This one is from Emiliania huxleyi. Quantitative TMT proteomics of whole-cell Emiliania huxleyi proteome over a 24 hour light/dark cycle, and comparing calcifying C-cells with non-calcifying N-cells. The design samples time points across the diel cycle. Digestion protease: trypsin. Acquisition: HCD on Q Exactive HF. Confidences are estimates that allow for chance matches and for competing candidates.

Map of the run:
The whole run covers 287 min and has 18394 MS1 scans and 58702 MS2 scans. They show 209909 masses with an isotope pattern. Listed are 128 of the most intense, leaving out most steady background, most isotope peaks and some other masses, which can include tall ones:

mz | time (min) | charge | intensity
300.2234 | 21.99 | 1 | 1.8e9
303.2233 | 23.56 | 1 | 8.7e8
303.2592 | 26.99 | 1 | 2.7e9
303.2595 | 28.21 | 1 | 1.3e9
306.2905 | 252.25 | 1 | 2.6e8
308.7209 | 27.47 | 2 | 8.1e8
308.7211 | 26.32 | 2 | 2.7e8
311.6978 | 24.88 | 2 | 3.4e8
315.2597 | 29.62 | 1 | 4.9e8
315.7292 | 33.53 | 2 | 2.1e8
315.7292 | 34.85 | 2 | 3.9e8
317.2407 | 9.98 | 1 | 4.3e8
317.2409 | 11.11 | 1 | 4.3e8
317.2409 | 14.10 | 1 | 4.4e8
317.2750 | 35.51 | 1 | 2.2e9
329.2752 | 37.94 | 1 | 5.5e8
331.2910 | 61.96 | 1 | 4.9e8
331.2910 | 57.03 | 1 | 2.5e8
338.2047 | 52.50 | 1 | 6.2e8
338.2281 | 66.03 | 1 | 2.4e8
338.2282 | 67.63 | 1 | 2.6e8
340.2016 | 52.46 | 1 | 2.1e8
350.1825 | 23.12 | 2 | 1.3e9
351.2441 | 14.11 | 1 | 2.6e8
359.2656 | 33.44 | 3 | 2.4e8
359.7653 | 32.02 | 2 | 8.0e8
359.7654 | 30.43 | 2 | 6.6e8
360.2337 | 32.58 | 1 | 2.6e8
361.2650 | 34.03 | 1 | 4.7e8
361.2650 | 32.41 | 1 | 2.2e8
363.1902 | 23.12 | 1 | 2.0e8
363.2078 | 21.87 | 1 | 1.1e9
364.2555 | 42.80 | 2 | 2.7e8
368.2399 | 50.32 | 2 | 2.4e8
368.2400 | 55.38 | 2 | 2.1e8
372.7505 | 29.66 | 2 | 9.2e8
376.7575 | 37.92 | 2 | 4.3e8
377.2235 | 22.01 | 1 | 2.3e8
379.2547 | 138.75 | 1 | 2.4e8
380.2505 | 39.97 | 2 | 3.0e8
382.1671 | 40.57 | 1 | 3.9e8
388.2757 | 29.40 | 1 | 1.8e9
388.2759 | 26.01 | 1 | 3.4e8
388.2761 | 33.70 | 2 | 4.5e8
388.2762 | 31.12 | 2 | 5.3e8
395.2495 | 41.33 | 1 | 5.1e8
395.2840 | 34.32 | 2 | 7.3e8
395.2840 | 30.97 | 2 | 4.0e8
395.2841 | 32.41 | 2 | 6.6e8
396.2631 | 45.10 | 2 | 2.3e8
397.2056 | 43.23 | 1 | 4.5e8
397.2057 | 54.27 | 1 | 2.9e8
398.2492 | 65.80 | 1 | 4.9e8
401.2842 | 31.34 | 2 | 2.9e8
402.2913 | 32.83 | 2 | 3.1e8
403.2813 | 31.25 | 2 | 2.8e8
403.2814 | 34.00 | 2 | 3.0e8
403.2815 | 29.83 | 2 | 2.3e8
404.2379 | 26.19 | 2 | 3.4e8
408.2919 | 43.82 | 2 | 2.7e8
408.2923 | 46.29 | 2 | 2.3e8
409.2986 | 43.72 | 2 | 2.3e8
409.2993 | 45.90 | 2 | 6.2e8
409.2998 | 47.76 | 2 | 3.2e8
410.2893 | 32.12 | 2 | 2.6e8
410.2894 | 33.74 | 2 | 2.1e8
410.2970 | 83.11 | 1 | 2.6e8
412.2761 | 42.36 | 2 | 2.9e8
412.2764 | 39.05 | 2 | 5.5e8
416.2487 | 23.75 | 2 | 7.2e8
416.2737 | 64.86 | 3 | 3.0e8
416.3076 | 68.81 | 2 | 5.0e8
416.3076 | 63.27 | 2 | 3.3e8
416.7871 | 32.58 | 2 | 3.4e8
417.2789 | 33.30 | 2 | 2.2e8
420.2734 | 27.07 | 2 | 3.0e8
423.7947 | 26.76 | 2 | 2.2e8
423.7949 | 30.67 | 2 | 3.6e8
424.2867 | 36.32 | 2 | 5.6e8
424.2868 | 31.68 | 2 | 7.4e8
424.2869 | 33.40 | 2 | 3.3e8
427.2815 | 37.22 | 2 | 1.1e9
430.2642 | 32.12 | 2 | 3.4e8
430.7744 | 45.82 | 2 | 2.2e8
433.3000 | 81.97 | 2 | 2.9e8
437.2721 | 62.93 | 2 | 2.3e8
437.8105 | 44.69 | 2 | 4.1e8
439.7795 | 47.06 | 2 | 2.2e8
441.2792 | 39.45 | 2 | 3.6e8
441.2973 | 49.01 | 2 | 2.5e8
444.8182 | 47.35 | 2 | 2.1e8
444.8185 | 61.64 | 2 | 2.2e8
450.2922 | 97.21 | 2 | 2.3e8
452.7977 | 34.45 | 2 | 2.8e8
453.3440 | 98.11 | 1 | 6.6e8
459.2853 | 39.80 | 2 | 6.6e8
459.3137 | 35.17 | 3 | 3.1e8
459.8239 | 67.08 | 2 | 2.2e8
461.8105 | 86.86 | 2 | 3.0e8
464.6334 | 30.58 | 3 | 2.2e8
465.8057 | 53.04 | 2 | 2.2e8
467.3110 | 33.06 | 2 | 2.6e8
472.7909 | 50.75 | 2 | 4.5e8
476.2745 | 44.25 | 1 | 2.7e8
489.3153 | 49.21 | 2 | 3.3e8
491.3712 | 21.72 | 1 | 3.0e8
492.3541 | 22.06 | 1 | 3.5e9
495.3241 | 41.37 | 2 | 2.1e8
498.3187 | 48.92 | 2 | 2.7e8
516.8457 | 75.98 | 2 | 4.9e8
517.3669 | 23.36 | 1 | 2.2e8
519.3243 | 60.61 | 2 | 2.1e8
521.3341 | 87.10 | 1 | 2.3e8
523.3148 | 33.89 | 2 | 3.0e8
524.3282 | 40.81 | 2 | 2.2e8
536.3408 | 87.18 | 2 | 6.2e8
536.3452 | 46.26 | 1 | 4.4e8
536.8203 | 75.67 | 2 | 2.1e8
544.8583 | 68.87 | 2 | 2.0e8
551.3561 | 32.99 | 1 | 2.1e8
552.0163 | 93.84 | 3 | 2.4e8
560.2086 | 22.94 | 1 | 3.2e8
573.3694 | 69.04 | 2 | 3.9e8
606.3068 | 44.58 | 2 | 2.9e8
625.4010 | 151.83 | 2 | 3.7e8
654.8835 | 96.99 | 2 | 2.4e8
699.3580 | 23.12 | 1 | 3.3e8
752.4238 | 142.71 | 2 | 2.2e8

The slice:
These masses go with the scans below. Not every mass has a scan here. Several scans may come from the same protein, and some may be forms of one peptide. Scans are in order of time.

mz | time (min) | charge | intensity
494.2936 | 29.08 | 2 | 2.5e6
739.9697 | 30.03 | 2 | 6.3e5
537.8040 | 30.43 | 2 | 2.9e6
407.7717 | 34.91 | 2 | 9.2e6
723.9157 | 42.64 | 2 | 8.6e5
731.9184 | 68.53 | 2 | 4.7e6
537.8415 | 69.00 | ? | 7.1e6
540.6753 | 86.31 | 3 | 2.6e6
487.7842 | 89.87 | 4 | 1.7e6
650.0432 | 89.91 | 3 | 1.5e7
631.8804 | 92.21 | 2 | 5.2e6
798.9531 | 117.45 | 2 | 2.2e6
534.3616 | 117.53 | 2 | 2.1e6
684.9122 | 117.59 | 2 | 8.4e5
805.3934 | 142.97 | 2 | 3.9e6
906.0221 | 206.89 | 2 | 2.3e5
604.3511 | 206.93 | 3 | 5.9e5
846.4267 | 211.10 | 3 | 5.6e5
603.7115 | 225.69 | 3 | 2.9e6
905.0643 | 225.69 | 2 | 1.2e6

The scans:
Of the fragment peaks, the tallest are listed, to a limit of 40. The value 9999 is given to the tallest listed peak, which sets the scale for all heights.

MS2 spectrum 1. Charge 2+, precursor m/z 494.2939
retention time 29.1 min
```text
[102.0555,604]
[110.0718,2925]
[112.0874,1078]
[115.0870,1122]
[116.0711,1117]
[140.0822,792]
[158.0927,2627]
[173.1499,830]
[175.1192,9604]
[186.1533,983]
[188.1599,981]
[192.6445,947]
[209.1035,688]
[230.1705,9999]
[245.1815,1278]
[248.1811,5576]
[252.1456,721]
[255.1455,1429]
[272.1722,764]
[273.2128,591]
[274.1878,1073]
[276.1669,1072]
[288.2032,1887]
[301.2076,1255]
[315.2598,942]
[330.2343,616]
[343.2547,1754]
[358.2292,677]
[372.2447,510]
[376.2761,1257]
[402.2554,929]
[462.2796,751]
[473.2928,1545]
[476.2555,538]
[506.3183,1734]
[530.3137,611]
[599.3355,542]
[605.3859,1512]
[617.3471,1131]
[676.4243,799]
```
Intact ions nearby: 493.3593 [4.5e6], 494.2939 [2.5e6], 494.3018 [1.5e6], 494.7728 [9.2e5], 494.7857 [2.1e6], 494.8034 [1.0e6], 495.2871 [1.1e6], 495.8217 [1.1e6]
Best candidate: [+229.1629]-GGSVSVPR
How sure: 80%
Identified fragments:
175.1192	y1 +R
272.1722	y2 +P
530.3137	b4
617.3471	b5 +S
158.0927	y1-NH3
255.1455	y2-NH3
599.3355	b5-H2O
112.0874	imm R-NH3
230.1705	whole tag

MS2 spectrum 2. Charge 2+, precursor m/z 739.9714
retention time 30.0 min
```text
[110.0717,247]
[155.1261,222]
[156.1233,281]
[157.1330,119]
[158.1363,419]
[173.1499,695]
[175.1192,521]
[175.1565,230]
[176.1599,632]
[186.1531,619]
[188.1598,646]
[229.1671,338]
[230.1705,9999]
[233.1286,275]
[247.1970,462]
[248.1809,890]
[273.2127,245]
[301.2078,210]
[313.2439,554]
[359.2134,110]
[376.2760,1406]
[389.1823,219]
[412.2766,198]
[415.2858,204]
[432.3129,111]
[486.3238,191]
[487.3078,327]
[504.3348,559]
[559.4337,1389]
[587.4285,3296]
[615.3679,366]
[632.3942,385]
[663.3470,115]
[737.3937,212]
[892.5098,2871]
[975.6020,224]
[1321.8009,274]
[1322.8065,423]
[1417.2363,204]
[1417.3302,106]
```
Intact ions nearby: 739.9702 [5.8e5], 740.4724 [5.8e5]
Best candidate: unidentified

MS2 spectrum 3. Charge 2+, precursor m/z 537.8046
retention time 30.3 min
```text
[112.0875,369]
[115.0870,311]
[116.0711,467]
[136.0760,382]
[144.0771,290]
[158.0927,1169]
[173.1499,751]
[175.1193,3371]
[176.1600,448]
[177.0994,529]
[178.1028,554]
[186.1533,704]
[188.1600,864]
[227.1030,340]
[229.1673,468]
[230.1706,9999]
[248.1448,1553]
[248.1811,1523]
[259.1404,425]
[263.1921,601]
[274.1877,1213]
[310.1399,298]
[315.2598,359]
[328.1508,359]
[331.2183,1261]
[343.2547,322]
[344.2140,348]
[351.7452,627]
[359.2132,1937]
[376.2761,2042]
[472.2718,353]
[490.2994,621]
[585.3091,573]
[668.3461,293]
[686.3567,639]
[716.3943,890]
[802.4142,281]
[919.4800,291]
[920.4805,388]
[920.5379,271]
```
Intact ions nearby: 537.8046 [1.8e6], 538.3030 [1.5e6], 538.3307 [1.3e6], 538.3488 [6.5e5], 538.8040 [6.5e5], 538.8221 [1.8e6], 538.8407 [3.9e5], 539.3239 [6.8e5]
Best candidate: unknown

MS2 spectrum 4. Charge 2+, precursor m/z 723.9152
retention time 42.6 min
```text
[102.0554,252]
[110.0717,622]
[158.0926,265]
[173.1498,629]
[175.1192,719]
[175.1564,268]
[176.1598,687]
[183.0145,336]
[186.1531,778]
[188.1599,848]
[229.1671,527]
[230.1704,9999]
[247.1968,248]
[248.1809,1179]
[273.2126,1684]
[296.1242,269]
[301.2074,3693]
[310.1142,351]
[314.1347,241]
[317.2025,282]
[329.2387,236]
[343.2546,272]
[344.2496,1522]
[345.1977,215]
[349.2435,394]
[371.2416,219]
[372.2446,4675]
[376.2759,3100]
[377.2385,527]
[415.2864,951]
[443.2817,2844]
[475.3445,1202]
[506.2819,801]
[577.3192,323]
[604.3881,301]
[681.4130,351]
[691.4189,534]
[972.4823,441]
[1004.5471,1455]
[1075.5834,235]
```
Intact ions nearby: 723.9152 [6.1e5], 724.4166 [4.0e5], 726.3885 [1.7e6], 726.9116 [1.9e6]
Best candidate: [+229.1629]-AAAPSESEVK[+229.1629]
How sure: 99%
Identified fragments:
376.2759	y1 +K[+229.1629]
475.3445	y2 +V
604.3881	y3 +E
691.4189	y4 +S
1004.5471	y7 +PSE
1075.5834	y8 +A
301.2074	b1 +[+229.1629]-A
372.2446	b2 +A
443.2817	b3 +A
972.4823	b8
273.2126	a1
344.2496	a2
415.2864	a3
296.1242	int PSE-H2O
314.1347	int PSE
102.0554	imm E
230.1704	whole tag

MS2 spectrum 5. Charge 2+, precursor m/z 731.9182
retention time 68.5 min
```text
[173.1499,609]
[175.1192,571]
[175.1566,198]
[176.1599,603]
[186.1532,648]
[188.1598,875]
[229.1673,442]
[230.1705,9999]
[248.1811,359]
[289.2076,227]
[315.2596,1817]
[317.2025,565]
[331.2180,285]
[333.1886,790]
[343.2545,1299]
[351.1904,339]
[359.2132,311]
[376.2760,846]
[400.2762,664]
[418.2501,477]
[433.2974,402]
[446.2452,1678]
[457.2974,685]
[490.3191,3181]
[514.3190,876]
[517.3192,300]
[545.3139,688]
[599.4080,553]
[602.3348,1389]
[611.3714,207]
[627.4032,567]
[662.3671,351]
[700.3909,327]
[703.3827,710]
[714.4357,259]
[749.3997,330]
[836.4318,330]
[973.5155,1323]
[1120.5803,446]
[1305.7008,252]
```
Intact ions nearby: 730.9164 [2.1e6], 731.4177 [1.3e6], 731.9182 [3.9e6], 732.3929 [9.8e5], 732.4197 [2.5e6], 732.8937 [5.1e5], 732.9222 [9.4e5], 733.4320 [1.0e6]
Best candidate: [+229.1629]-IGGGLSSGDGGK[+229.1629]
How sure: 99%
Identified fragments:
376.2760	y1 +K[+229.1629]
433.2974	y2 +G
490.3191	y3 +G
662.3671	y5 +GD
749.3997	y6 +S
836.4318	y7 +S
1120.5803	y11
343.2545	b1 +[+229.1629]-I
400.2762	b2 +G
457.2974	b3 +G
514.3190	b4 +G
627.4032	b5 +L
714.4357	b6 +S
973.5155	b9 +SGD
315.2596	a1
599.4080	a5
230.1705	whole tag

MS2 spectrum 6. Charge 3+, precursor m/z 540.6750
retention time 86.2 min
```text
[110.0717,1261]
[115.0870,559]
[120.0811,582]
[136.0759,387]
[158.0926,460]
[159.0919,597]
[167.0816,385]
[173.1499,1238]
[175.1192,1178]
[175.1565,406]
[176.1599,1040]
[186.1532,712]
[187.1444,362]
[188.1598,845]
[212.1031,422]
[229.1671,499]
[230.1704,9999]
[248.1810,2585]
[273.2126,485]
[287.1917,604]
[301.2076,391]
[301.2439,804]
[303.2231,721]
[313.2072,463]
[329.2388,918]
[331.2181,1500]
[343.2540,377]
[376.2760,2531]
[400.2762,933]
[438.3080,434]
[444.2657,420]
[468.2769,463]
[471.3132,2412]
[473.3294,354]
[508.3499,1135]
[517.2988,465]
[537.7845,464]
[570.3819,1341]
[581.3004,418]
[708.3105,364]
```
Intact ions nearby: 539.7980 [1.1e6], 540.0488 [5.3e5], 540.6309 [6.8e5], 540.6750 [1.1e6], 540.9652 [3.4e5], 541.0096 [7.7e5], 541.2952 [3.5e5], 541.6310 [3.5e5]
Best candidate: [+229.1629]-TWVEAAK[+229.1629]K[+229.1629]
How sure: 99%
Identified fragments:
376.2760	y1 +K[+229.1629]
438.3080	y4^2 +AAK[+229.1629]
331.2181	b1 +[+229.1629]-T
517.2988	b2 +W
303.2231	a1
159.0919	imm W
230.1704	whole tag

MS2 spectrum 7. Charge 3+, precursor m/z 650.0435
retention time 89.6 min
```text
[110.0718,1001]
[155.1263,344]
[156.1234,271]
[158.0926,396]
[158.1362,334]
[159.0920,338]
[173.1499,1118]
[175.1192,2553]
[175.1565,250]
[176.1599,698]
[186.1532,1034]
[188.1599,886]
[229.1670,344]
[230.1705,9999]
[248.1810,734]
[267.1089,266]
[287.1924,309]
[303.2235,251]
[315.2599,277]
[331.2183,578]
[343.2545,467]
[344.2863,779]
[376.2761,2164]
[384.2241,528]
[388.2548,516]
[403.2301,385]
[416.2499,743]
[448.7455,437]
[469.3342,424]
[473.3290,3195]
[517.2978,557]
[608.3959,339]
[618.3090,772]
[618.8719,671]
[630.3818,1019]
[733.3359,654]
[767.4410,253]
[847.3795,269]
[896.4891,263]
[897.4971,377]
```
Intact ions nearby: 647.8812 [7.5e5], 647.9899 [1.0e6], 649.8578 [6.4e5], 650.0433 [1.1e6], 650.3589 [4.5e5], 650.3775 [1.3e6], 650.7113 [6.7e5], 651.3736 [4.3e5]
Best candidate: [+229.1629]-WSDDNASIK[+229.1629]PK[+229.1629]
How sure: 99%
Identified fragments:
376.2761	y1 +K[+229.1629]
473.3290	y2 +P
608.3959	y7^2
416.2499	b1 +[+229.1629]-W
618.3090	b3 +SD
733.3359	b4 +D
847.3795	b5 +N
388.2548	a1
159.0920	imm W
230.1705	whole tag

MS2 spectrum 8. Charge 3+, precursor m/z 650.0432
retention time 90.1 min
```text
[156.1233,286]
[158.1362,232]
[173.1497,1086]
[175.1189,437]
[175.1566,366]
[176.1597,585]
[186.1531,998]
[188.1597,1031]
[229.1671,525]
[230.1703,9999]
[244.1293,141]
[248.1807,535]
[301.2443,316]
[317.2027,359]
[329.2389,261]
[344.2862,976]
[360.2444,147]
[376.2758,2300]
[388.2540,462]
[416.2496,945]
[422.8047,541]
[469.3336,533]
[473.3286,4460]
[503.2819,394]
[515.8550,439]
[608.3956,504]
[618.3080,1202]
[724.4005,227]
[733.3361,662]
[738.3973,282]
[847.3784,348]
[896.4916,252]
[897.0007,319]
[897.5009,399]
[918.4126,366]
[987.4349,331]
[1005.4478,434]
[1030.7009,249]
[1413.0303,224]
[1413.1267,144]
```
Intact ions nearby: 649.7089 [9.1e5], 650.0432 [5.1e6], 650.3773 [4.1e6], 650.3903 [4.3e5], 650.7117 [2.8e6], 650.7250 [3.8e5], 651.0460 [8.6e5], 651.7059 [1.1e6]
The same precursor as scan 7. Shared peaks include scan 7's b1, b3, b4, b5, y1, y2 and y7^2.
Best candidate: [+229.1629]-WSDDNASIK[+229.1629]PK[+229.1629]
How sure: 99%
Identified fragments:
376.2758	y1 +K[+229.1629]
473.3286	y2 +P
1030.7009	y5 +SIK[+229.1629]
515.8550	y5^2
608.3956	y7^2 +NA
416.2496	b1 +[+229.1629]-W
503.2819	b2 +S
618.3080	b3 +D
733.3361	b4 +D
847.3784	b5 +N
918.4126	b6 +A
1005.4478	b7 +S
738.3973	b9^2 +IK[+229.1629]
987.4349	b7-H2O
388.2540	a1
230.1703	whole tag

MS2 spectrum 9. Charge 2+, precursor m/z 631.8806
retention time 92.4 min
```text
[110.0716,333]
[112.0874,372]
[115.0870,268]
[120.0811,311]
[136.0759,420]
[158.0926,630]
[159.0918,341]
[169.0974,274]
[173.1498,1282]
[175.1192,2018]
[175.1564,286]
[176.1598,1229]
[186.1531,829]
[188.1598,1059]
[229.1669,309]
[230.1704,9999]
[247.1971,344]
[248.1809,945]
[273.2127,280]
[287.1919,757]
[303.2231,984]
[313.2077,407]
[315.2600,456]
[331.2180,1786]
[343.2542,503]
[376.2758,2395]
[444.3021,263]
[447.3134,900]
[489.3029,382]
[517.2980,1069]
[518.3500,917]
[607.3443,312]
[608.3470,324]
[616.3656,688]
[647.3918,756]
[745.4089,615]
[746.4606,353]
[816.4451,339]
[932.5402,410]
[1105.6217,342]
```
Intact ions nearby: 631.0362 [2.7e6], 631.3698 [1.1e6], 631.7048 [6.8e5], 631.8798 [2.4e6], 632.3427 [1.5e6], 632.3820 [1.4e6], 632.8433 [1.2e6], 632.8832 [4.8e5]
Compared with scan 6, this peptide measures about 357.26 Da lighter. The peaks in common include that scan's b1, b2 and y1.
Best candidate: [+229.1629]-TWVEAAK[+229.1629]
How sure: 99%
Identified fragments:
376.2758	y1 +K[+229.1629]
447.3134	y2 +A
518.3500	y3 +A
647.3918	y4 +E
746.4606	y5 +V
932.5402	y6 +W
331.2180	b1 +[+229.1629]-T
517.2980	b2 +W
616.3656	b3 +V
745.4089	b4 +E
816.4451	b5 +A
303.2231	a1
489.3029	a2
159.0918	imm W
230.1704	whole tag

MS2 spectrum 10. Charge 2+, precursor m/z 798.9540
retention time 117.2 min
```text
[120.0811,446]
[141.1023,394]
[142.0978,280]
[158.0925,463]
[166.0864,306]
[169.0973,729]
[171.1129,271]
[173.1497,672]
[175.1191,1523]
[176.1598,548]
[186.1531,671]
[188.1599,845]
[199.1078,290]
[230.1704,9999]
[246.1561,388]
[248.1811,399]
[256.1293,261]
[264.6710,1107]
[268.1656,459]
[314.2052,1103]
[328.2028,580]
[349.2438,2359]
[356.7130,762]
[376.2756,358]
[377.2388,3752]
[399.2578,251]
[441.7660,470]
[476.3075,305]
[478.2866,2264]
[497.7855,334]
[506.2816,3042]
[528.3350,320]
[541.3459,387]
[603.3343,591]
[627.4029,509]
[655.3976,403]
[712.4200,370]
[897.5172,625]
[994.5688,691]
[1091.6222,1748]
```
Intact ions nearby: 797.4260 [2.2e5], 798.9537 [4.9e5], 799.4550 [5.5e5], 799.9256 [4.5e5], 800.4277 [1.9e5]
Best candidate: [+229.1629]-FEPPPTASPAVVR
How sure: 90%
Identified fragments:
175.1191	y1 +R
541.3459	y5
897.5172	y9
994.5688	y10 +P
497.7855	y10^2
1091.6222	y11 +P
377.2388	b1 +[+229.1629]-F
506.2816	b2 +E
603.3343	b3 +P
158.0925	y1-NH3
349.2438	a1
478.2866	a2
141.1023	int PA-CO
169.0973	int PA
171.1129	int AV
199.1078	int PT
256.1293	int ASP
268.1656	int PAV
120.0811	imm F
230.1704	whole tag

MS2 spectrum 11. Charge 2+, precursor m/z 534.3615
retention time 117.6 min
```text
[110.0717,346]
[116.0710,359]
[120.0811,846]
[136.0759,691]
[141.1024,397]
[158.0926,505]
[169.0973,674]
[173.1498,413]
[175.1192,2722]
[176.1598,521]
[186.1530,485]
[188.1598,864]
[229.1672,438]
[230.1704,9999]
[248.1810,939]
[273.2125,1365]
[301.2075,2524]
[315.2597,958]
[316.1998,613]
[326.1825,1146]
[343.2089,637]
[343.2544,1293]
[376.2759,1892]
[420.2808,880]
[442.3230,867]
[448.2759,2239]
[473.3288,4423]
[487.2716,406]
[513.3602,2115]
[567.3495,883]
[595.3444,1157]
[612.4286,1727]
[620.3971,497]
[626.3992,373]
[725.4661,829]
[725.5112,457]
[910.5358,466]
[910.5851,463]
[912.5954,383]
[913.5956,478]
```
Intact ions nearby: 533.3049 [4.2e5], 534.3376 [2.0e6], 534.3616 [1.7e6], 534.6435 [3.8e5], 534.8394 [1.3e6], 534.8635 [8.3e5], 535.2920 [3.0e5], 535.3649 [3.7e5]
Best candidate: [+229.1629]-IVAVIPAR
How sure: 99%
Identified fragments:
175.1192	y1 +R
343.2089	y3 +PA
626.3992	y6 +AVI
725.4661	y7 +V
343.2544	b1 +[+229.1629]-I
442.3230	b2 +V
513.3602	b3 +A
612.4286	b4 +V
725.5112	b5 +I
158.0926	y1-NH3
326.1825	y3-NH3
315.2597	a1
230.1704	whole tag

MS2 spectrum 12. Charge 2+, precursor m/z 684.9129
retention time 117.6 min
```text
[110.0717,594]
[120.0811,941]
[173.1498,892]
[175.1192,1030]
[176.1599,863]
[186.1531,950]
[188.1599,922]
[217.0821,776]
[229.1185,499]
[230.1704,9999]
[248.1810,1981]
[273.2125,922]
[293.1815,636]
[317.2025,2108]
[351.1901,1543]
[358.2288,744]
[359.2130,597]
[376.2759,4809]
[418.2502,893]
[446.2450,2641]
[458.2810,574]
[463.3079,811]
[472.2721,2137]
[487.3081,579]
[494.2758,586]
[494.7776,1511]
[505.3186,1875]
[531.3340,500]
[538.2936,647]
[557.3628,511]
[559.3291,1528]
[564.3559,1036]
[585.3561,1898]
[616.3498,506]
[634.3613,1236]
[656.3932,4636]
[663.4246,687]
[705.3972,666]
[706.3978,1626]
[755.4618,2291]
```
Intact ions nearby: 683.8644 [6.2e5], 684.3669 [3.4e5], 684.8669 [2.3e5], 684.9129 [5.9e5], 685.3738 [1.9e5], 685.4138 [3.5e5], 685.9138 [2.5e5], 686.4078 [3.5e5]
Best candidate: [+229.1629]-SELFVTSK[+229.1629]
How sure: 99%
Identified fragments:
376.2759	y1 +K[+229.1629]
463.3079	y2 +S
564.3559	y3 +T
663.4246	y4 +V
317.2025	b1 +[+229.1629]-S
446.2450	b2 +E
559.3291	b3 +L
706.3978	b4 +F
418.2502	a2
531.3340	a3
120.0811	imm F
230.1704	whole tag

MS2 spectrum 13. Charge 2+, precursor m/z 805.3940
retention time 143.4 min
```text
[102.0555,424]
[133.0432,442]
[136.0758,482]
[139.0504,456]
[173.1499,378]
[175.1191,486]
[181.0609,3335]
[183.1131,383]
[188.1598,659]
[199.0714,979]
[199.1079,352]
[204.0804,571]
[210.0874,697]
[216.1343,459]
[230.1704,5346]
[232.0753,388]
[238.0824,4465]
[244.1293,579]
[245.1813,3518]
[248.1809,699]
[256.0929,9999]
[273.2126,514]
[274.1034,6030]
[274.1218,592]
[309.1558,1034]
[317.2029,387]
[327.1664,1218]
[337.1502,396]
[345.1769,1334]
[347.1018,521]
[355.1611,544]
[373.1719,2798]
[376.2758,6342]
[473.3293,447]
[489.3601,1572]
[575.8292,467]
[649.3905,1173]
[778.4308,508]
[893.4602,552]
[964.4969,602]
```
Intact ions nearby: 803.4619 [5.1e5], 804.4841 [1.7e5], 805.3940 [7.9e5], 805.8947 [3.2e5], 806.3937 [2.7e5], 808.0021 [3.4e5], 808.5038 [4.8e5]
Best candidate: [+42.0106]-SSGVLC[+57.0215]ADEC[+57.0215]LK[+229.1629]
How sure: 99%
Identified fragments:
376.2758	y1 +K[+229.1629]
489.3601	y2 +L
649.3905	y3 +C[+57.0215]
778.4308	y4 +E
893.4602	y5 +D
964.4969	y6 +A
274.1034	b3 +[+42.0106]-SSG
373.1719	b4 +V
199.0714	b2-H2O
256.0929	b3-H2O
355.1611	b4-H2O
102.0555	a1
345.1769	a4
204.0804	int C[+57.0215]A-CO
232.0753	int C[+57.0215]A
244.1293	int SGV
274.1218	int LC[+57.0215]
347.1018	int C[+57.0215]AD
133.0432	imm C(cam)
230.1704	whole tag

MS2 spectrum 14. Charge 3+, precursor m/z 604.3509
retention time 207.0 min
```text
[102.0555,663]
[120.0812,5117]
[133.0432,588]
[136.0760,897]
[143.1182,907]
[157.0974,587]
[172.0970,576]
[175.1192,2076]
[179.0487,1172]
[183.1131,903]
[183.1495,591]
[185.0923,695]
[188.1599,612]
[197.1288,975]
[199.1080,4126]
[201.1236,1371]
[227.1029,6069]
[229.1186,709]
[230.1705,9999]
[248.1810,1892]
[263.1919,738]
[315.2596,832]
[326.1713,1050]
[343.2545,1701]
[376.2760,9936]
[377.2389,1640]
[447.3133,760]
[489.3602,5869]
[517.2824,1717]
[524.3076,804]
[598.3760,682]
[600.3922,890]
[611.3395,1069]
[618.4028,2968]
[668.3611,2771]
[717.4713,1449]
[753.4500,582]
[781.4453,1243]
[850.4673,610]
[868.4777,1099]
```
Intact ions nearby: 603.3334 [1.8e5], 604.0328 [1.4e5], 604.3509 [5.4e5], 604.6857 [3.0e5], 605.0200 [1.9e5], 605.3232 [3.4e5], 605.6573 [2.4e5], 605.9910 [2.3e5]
Best candidate: [+229.1629]-FFSGLSPEVELK[+229.1629]
How sure: 99%
Identified fragments:
376.2760	y1 +K[+229.1629]
489.3602	y2 +L
618.4028	y3 +E
717.4713	y4 +V
377.2389	b1 +[+229.1629]-F
524.3076	b2 +F
611.3395	b3 +S
668.3611	b4 +G
781.4453	b5 +L
868.4777	b6 +S
600.3922	y3-H2O
850.4673	b6-H2O
753.4500	a5
157.0974	int SP-CO
183.1131	int LS-H2O
185.0923	int SP
199.1080	int PE-CO
201.1236	int LS
227.1029	int PE
229.1186	int EV
326.1713	int PEV
102.0555	imm E
120.0812	imm F
230.1705	whole tag

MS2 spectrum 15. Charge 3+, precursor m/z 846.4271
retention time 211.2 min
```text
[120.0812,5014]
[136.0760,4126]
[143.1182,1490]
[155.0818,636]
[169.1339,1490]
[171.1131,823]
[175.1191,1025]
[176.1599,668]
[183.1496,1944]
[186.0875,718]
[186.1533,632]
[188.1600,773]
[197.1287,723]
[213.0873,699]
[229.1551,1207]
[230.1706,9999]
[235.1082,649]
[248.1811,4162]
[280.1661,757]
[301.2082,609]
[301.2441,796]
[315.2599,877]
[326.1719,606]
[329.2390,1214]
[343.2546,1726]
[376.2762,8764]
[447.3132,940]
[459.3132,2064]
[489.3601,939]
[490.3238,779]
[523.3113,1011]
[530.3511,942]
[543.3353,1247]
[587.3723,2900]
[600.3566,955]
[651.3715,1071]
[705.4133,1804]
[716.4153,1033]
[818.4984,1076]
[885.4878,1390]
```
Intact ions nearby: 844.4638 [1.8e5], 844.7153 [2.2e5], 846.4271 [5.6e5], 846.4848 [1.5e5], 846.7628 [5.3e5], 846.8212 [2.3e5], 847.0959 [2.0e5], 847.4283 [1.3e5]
Best candidate: [+229.1629]-IFTNLYNDDDFGIEGAM[+15.9949]K[+229.1629]
How sure: 90%
Identified fragments:
376.2762	y1 +K[+229.1629]
523.3113	y2 +M[+15.9949]
651.3715	y4 +GA
343.2546	b1 +[+229.1629]-I
490.3238	b2 +F
705.4133	b4 +TN
818.4984	b5 +L
459.3132	y2-CH4SO
530.3511	y3-CH4SO
587.3723	y4-CH4SO
716.4153	y5-CH4SO
315.2599	a1
120.0812	imm F
136.0760	imm Y
230.1706	whole tag

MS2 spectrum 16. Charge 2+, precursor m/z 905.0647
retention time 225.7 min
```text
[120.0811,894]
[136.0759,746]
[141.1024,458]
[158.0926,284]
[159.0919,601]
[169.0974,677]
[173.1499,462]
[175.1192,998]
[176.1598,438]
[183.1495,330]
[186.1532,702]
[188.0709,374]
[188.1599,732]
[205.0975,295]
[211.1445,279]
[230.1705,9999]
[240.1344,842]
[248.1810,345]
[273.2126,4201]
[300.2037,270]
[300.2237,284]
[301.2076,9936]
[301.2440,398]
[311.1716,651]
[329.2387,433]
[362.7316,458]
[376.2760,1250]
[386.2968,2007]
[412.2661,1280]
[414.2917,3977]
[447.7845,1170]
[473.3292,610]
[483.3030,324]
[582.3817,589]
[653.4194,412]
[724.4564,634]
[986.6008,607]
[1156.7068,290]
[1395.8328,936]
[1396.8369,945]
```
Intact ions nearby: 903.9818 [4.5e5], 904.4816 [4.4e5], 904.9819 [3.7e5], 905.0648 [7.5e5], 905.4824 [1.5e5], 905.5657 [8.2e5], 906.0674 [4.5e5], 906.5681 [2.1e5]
Best candidate: [+229.1629]-ALPAAAVAASGLLLVSR
How sure: 90%
Identified fragments:
175.1192	y1 +R
986.6008	y10
1156.7068	y12 +AV
1395.8328	y15 +PAA
301.2076	b1 +[+229.1629]-A
414.2917	b2 +L
582.3817	b4 +PA
653.4194	b5 +A
724.4564	b6 +A
158.0926	y1-NH3
273.2126	a1
386.2968	a2
141.1024	int PA-CO
169.0974	int PA
183.1495	int LP-CO
211.1445	int LP
240.1344	int PAA
311.1716	int PAAA
230.1705	whole tag
1396.8369	y15 iso1

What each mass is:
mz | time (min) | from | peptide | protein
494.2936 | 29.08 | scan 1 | [+229.1629]-GGSVSVPR (uncertain) | N-acylneuraminate cytidylyltransferase (A0A7S3WGD9), if the peptide is right
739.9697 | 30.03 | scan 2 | not assigned | -
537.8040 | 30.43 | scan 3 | not assigned | -
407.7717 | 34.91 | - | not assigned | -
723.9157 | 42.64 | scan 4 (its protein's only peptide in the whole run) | [+229.1629]-AAAPSESEVK[+229.1629] | RRM domain-containing protein (R1EZK6) (rests on one peptide)
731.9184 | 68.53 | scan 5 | [+229.1629]-IGGGLSSGDGGK[+229.1629] | Uncharacterized protein (A0A7S3TJ36)
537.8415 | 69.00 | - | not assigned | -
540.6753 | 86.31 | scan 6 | [+229.1629]-TWVEAAK[+229.1629]K[+229.1629] | Uncharacterized protein (A0A7S3TJ36)
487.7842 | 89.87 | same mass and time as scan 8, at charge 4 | [+229.1629]-WSDDNASIK[+229.1629]PK[+229.1629] | a variant or close relative of ADF
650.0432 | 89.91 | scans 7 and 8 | [+229.1629]-WSDDNASIK[+229.1629]PK[+229.1629] | a variant or close relative of ADF
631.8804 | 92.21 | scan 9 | [+229.1629]-TWVEAAK[+229.1629] | Uncharacterized protein (A0A7S3TJ36)
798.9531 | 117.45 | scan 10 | [+229.1629]-FEPPPTASPAVVR | Uncharacterized protein (A0A7S3TJ36)
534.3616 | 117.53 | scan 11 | [+229.1629]-IVAVIPAR | N-acylneuraminate cytidylyltransferase (A0A7S3WGD9)
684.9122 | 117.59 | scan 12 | [+229.1629]-SELFVTSK[+229.1629] | Aldo/keto reductase family protein (R1EQB2)
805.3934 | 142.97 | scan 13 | [+42.0106]-SSGVLC[+57.0215]ADEC[+57.0215]LK[+229.1629] | ADF
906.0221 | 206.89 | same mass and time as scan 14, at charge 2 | [+229.1629]-FFSGLSPEVELK[+229.1629] | Aldo/keto reductase family protein (R1EQB2)
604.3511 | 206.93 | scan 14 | [+229.1629]-FFSGLSPEVELK[+229.1629] | Aldo/keto reductase family protein (R1EQB2)
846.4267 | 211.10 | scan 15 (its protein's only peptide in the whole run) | [+229.1629]-IFTNLYNDDDFGIEGAM[+15.9949]K[+229.1629] | NADH-ubiquinone oxidoreductase flavo protein (R1DY56) (rests on one peptide)
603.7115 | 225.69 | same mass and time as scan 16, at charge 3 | [+229.1629]-ALPAAAVAASGLLLVSR | Uncharacterized protein (A0A7S3TJ36)
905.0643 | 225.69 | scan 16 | [+229.1629]-ALPAAAVAASGLLLVSR | Uncharacterized protein (A0A7S3TJ36)

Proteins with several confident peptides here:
- Scans 5, 6, 9, 10 and 16: 5 peptides of Uncharacterized protein (EHUX00137_LOCUS39295, A0A7S3TJ36). These scans cover residues 110-159 of its 242 residues.
- Scans 7, 8 and 13: 2 peptides of Actin depolymerizing factor ADF/cofilin (ADF, R1D9G4) or of its close relatives.
- Scans 12 and 14: 2 peptides of Aldo/keto reductase family protein (EMIHUDRAFT_354272, R1EQB2). These scans cover residues 153-160 and 165-176 of its 382 residues.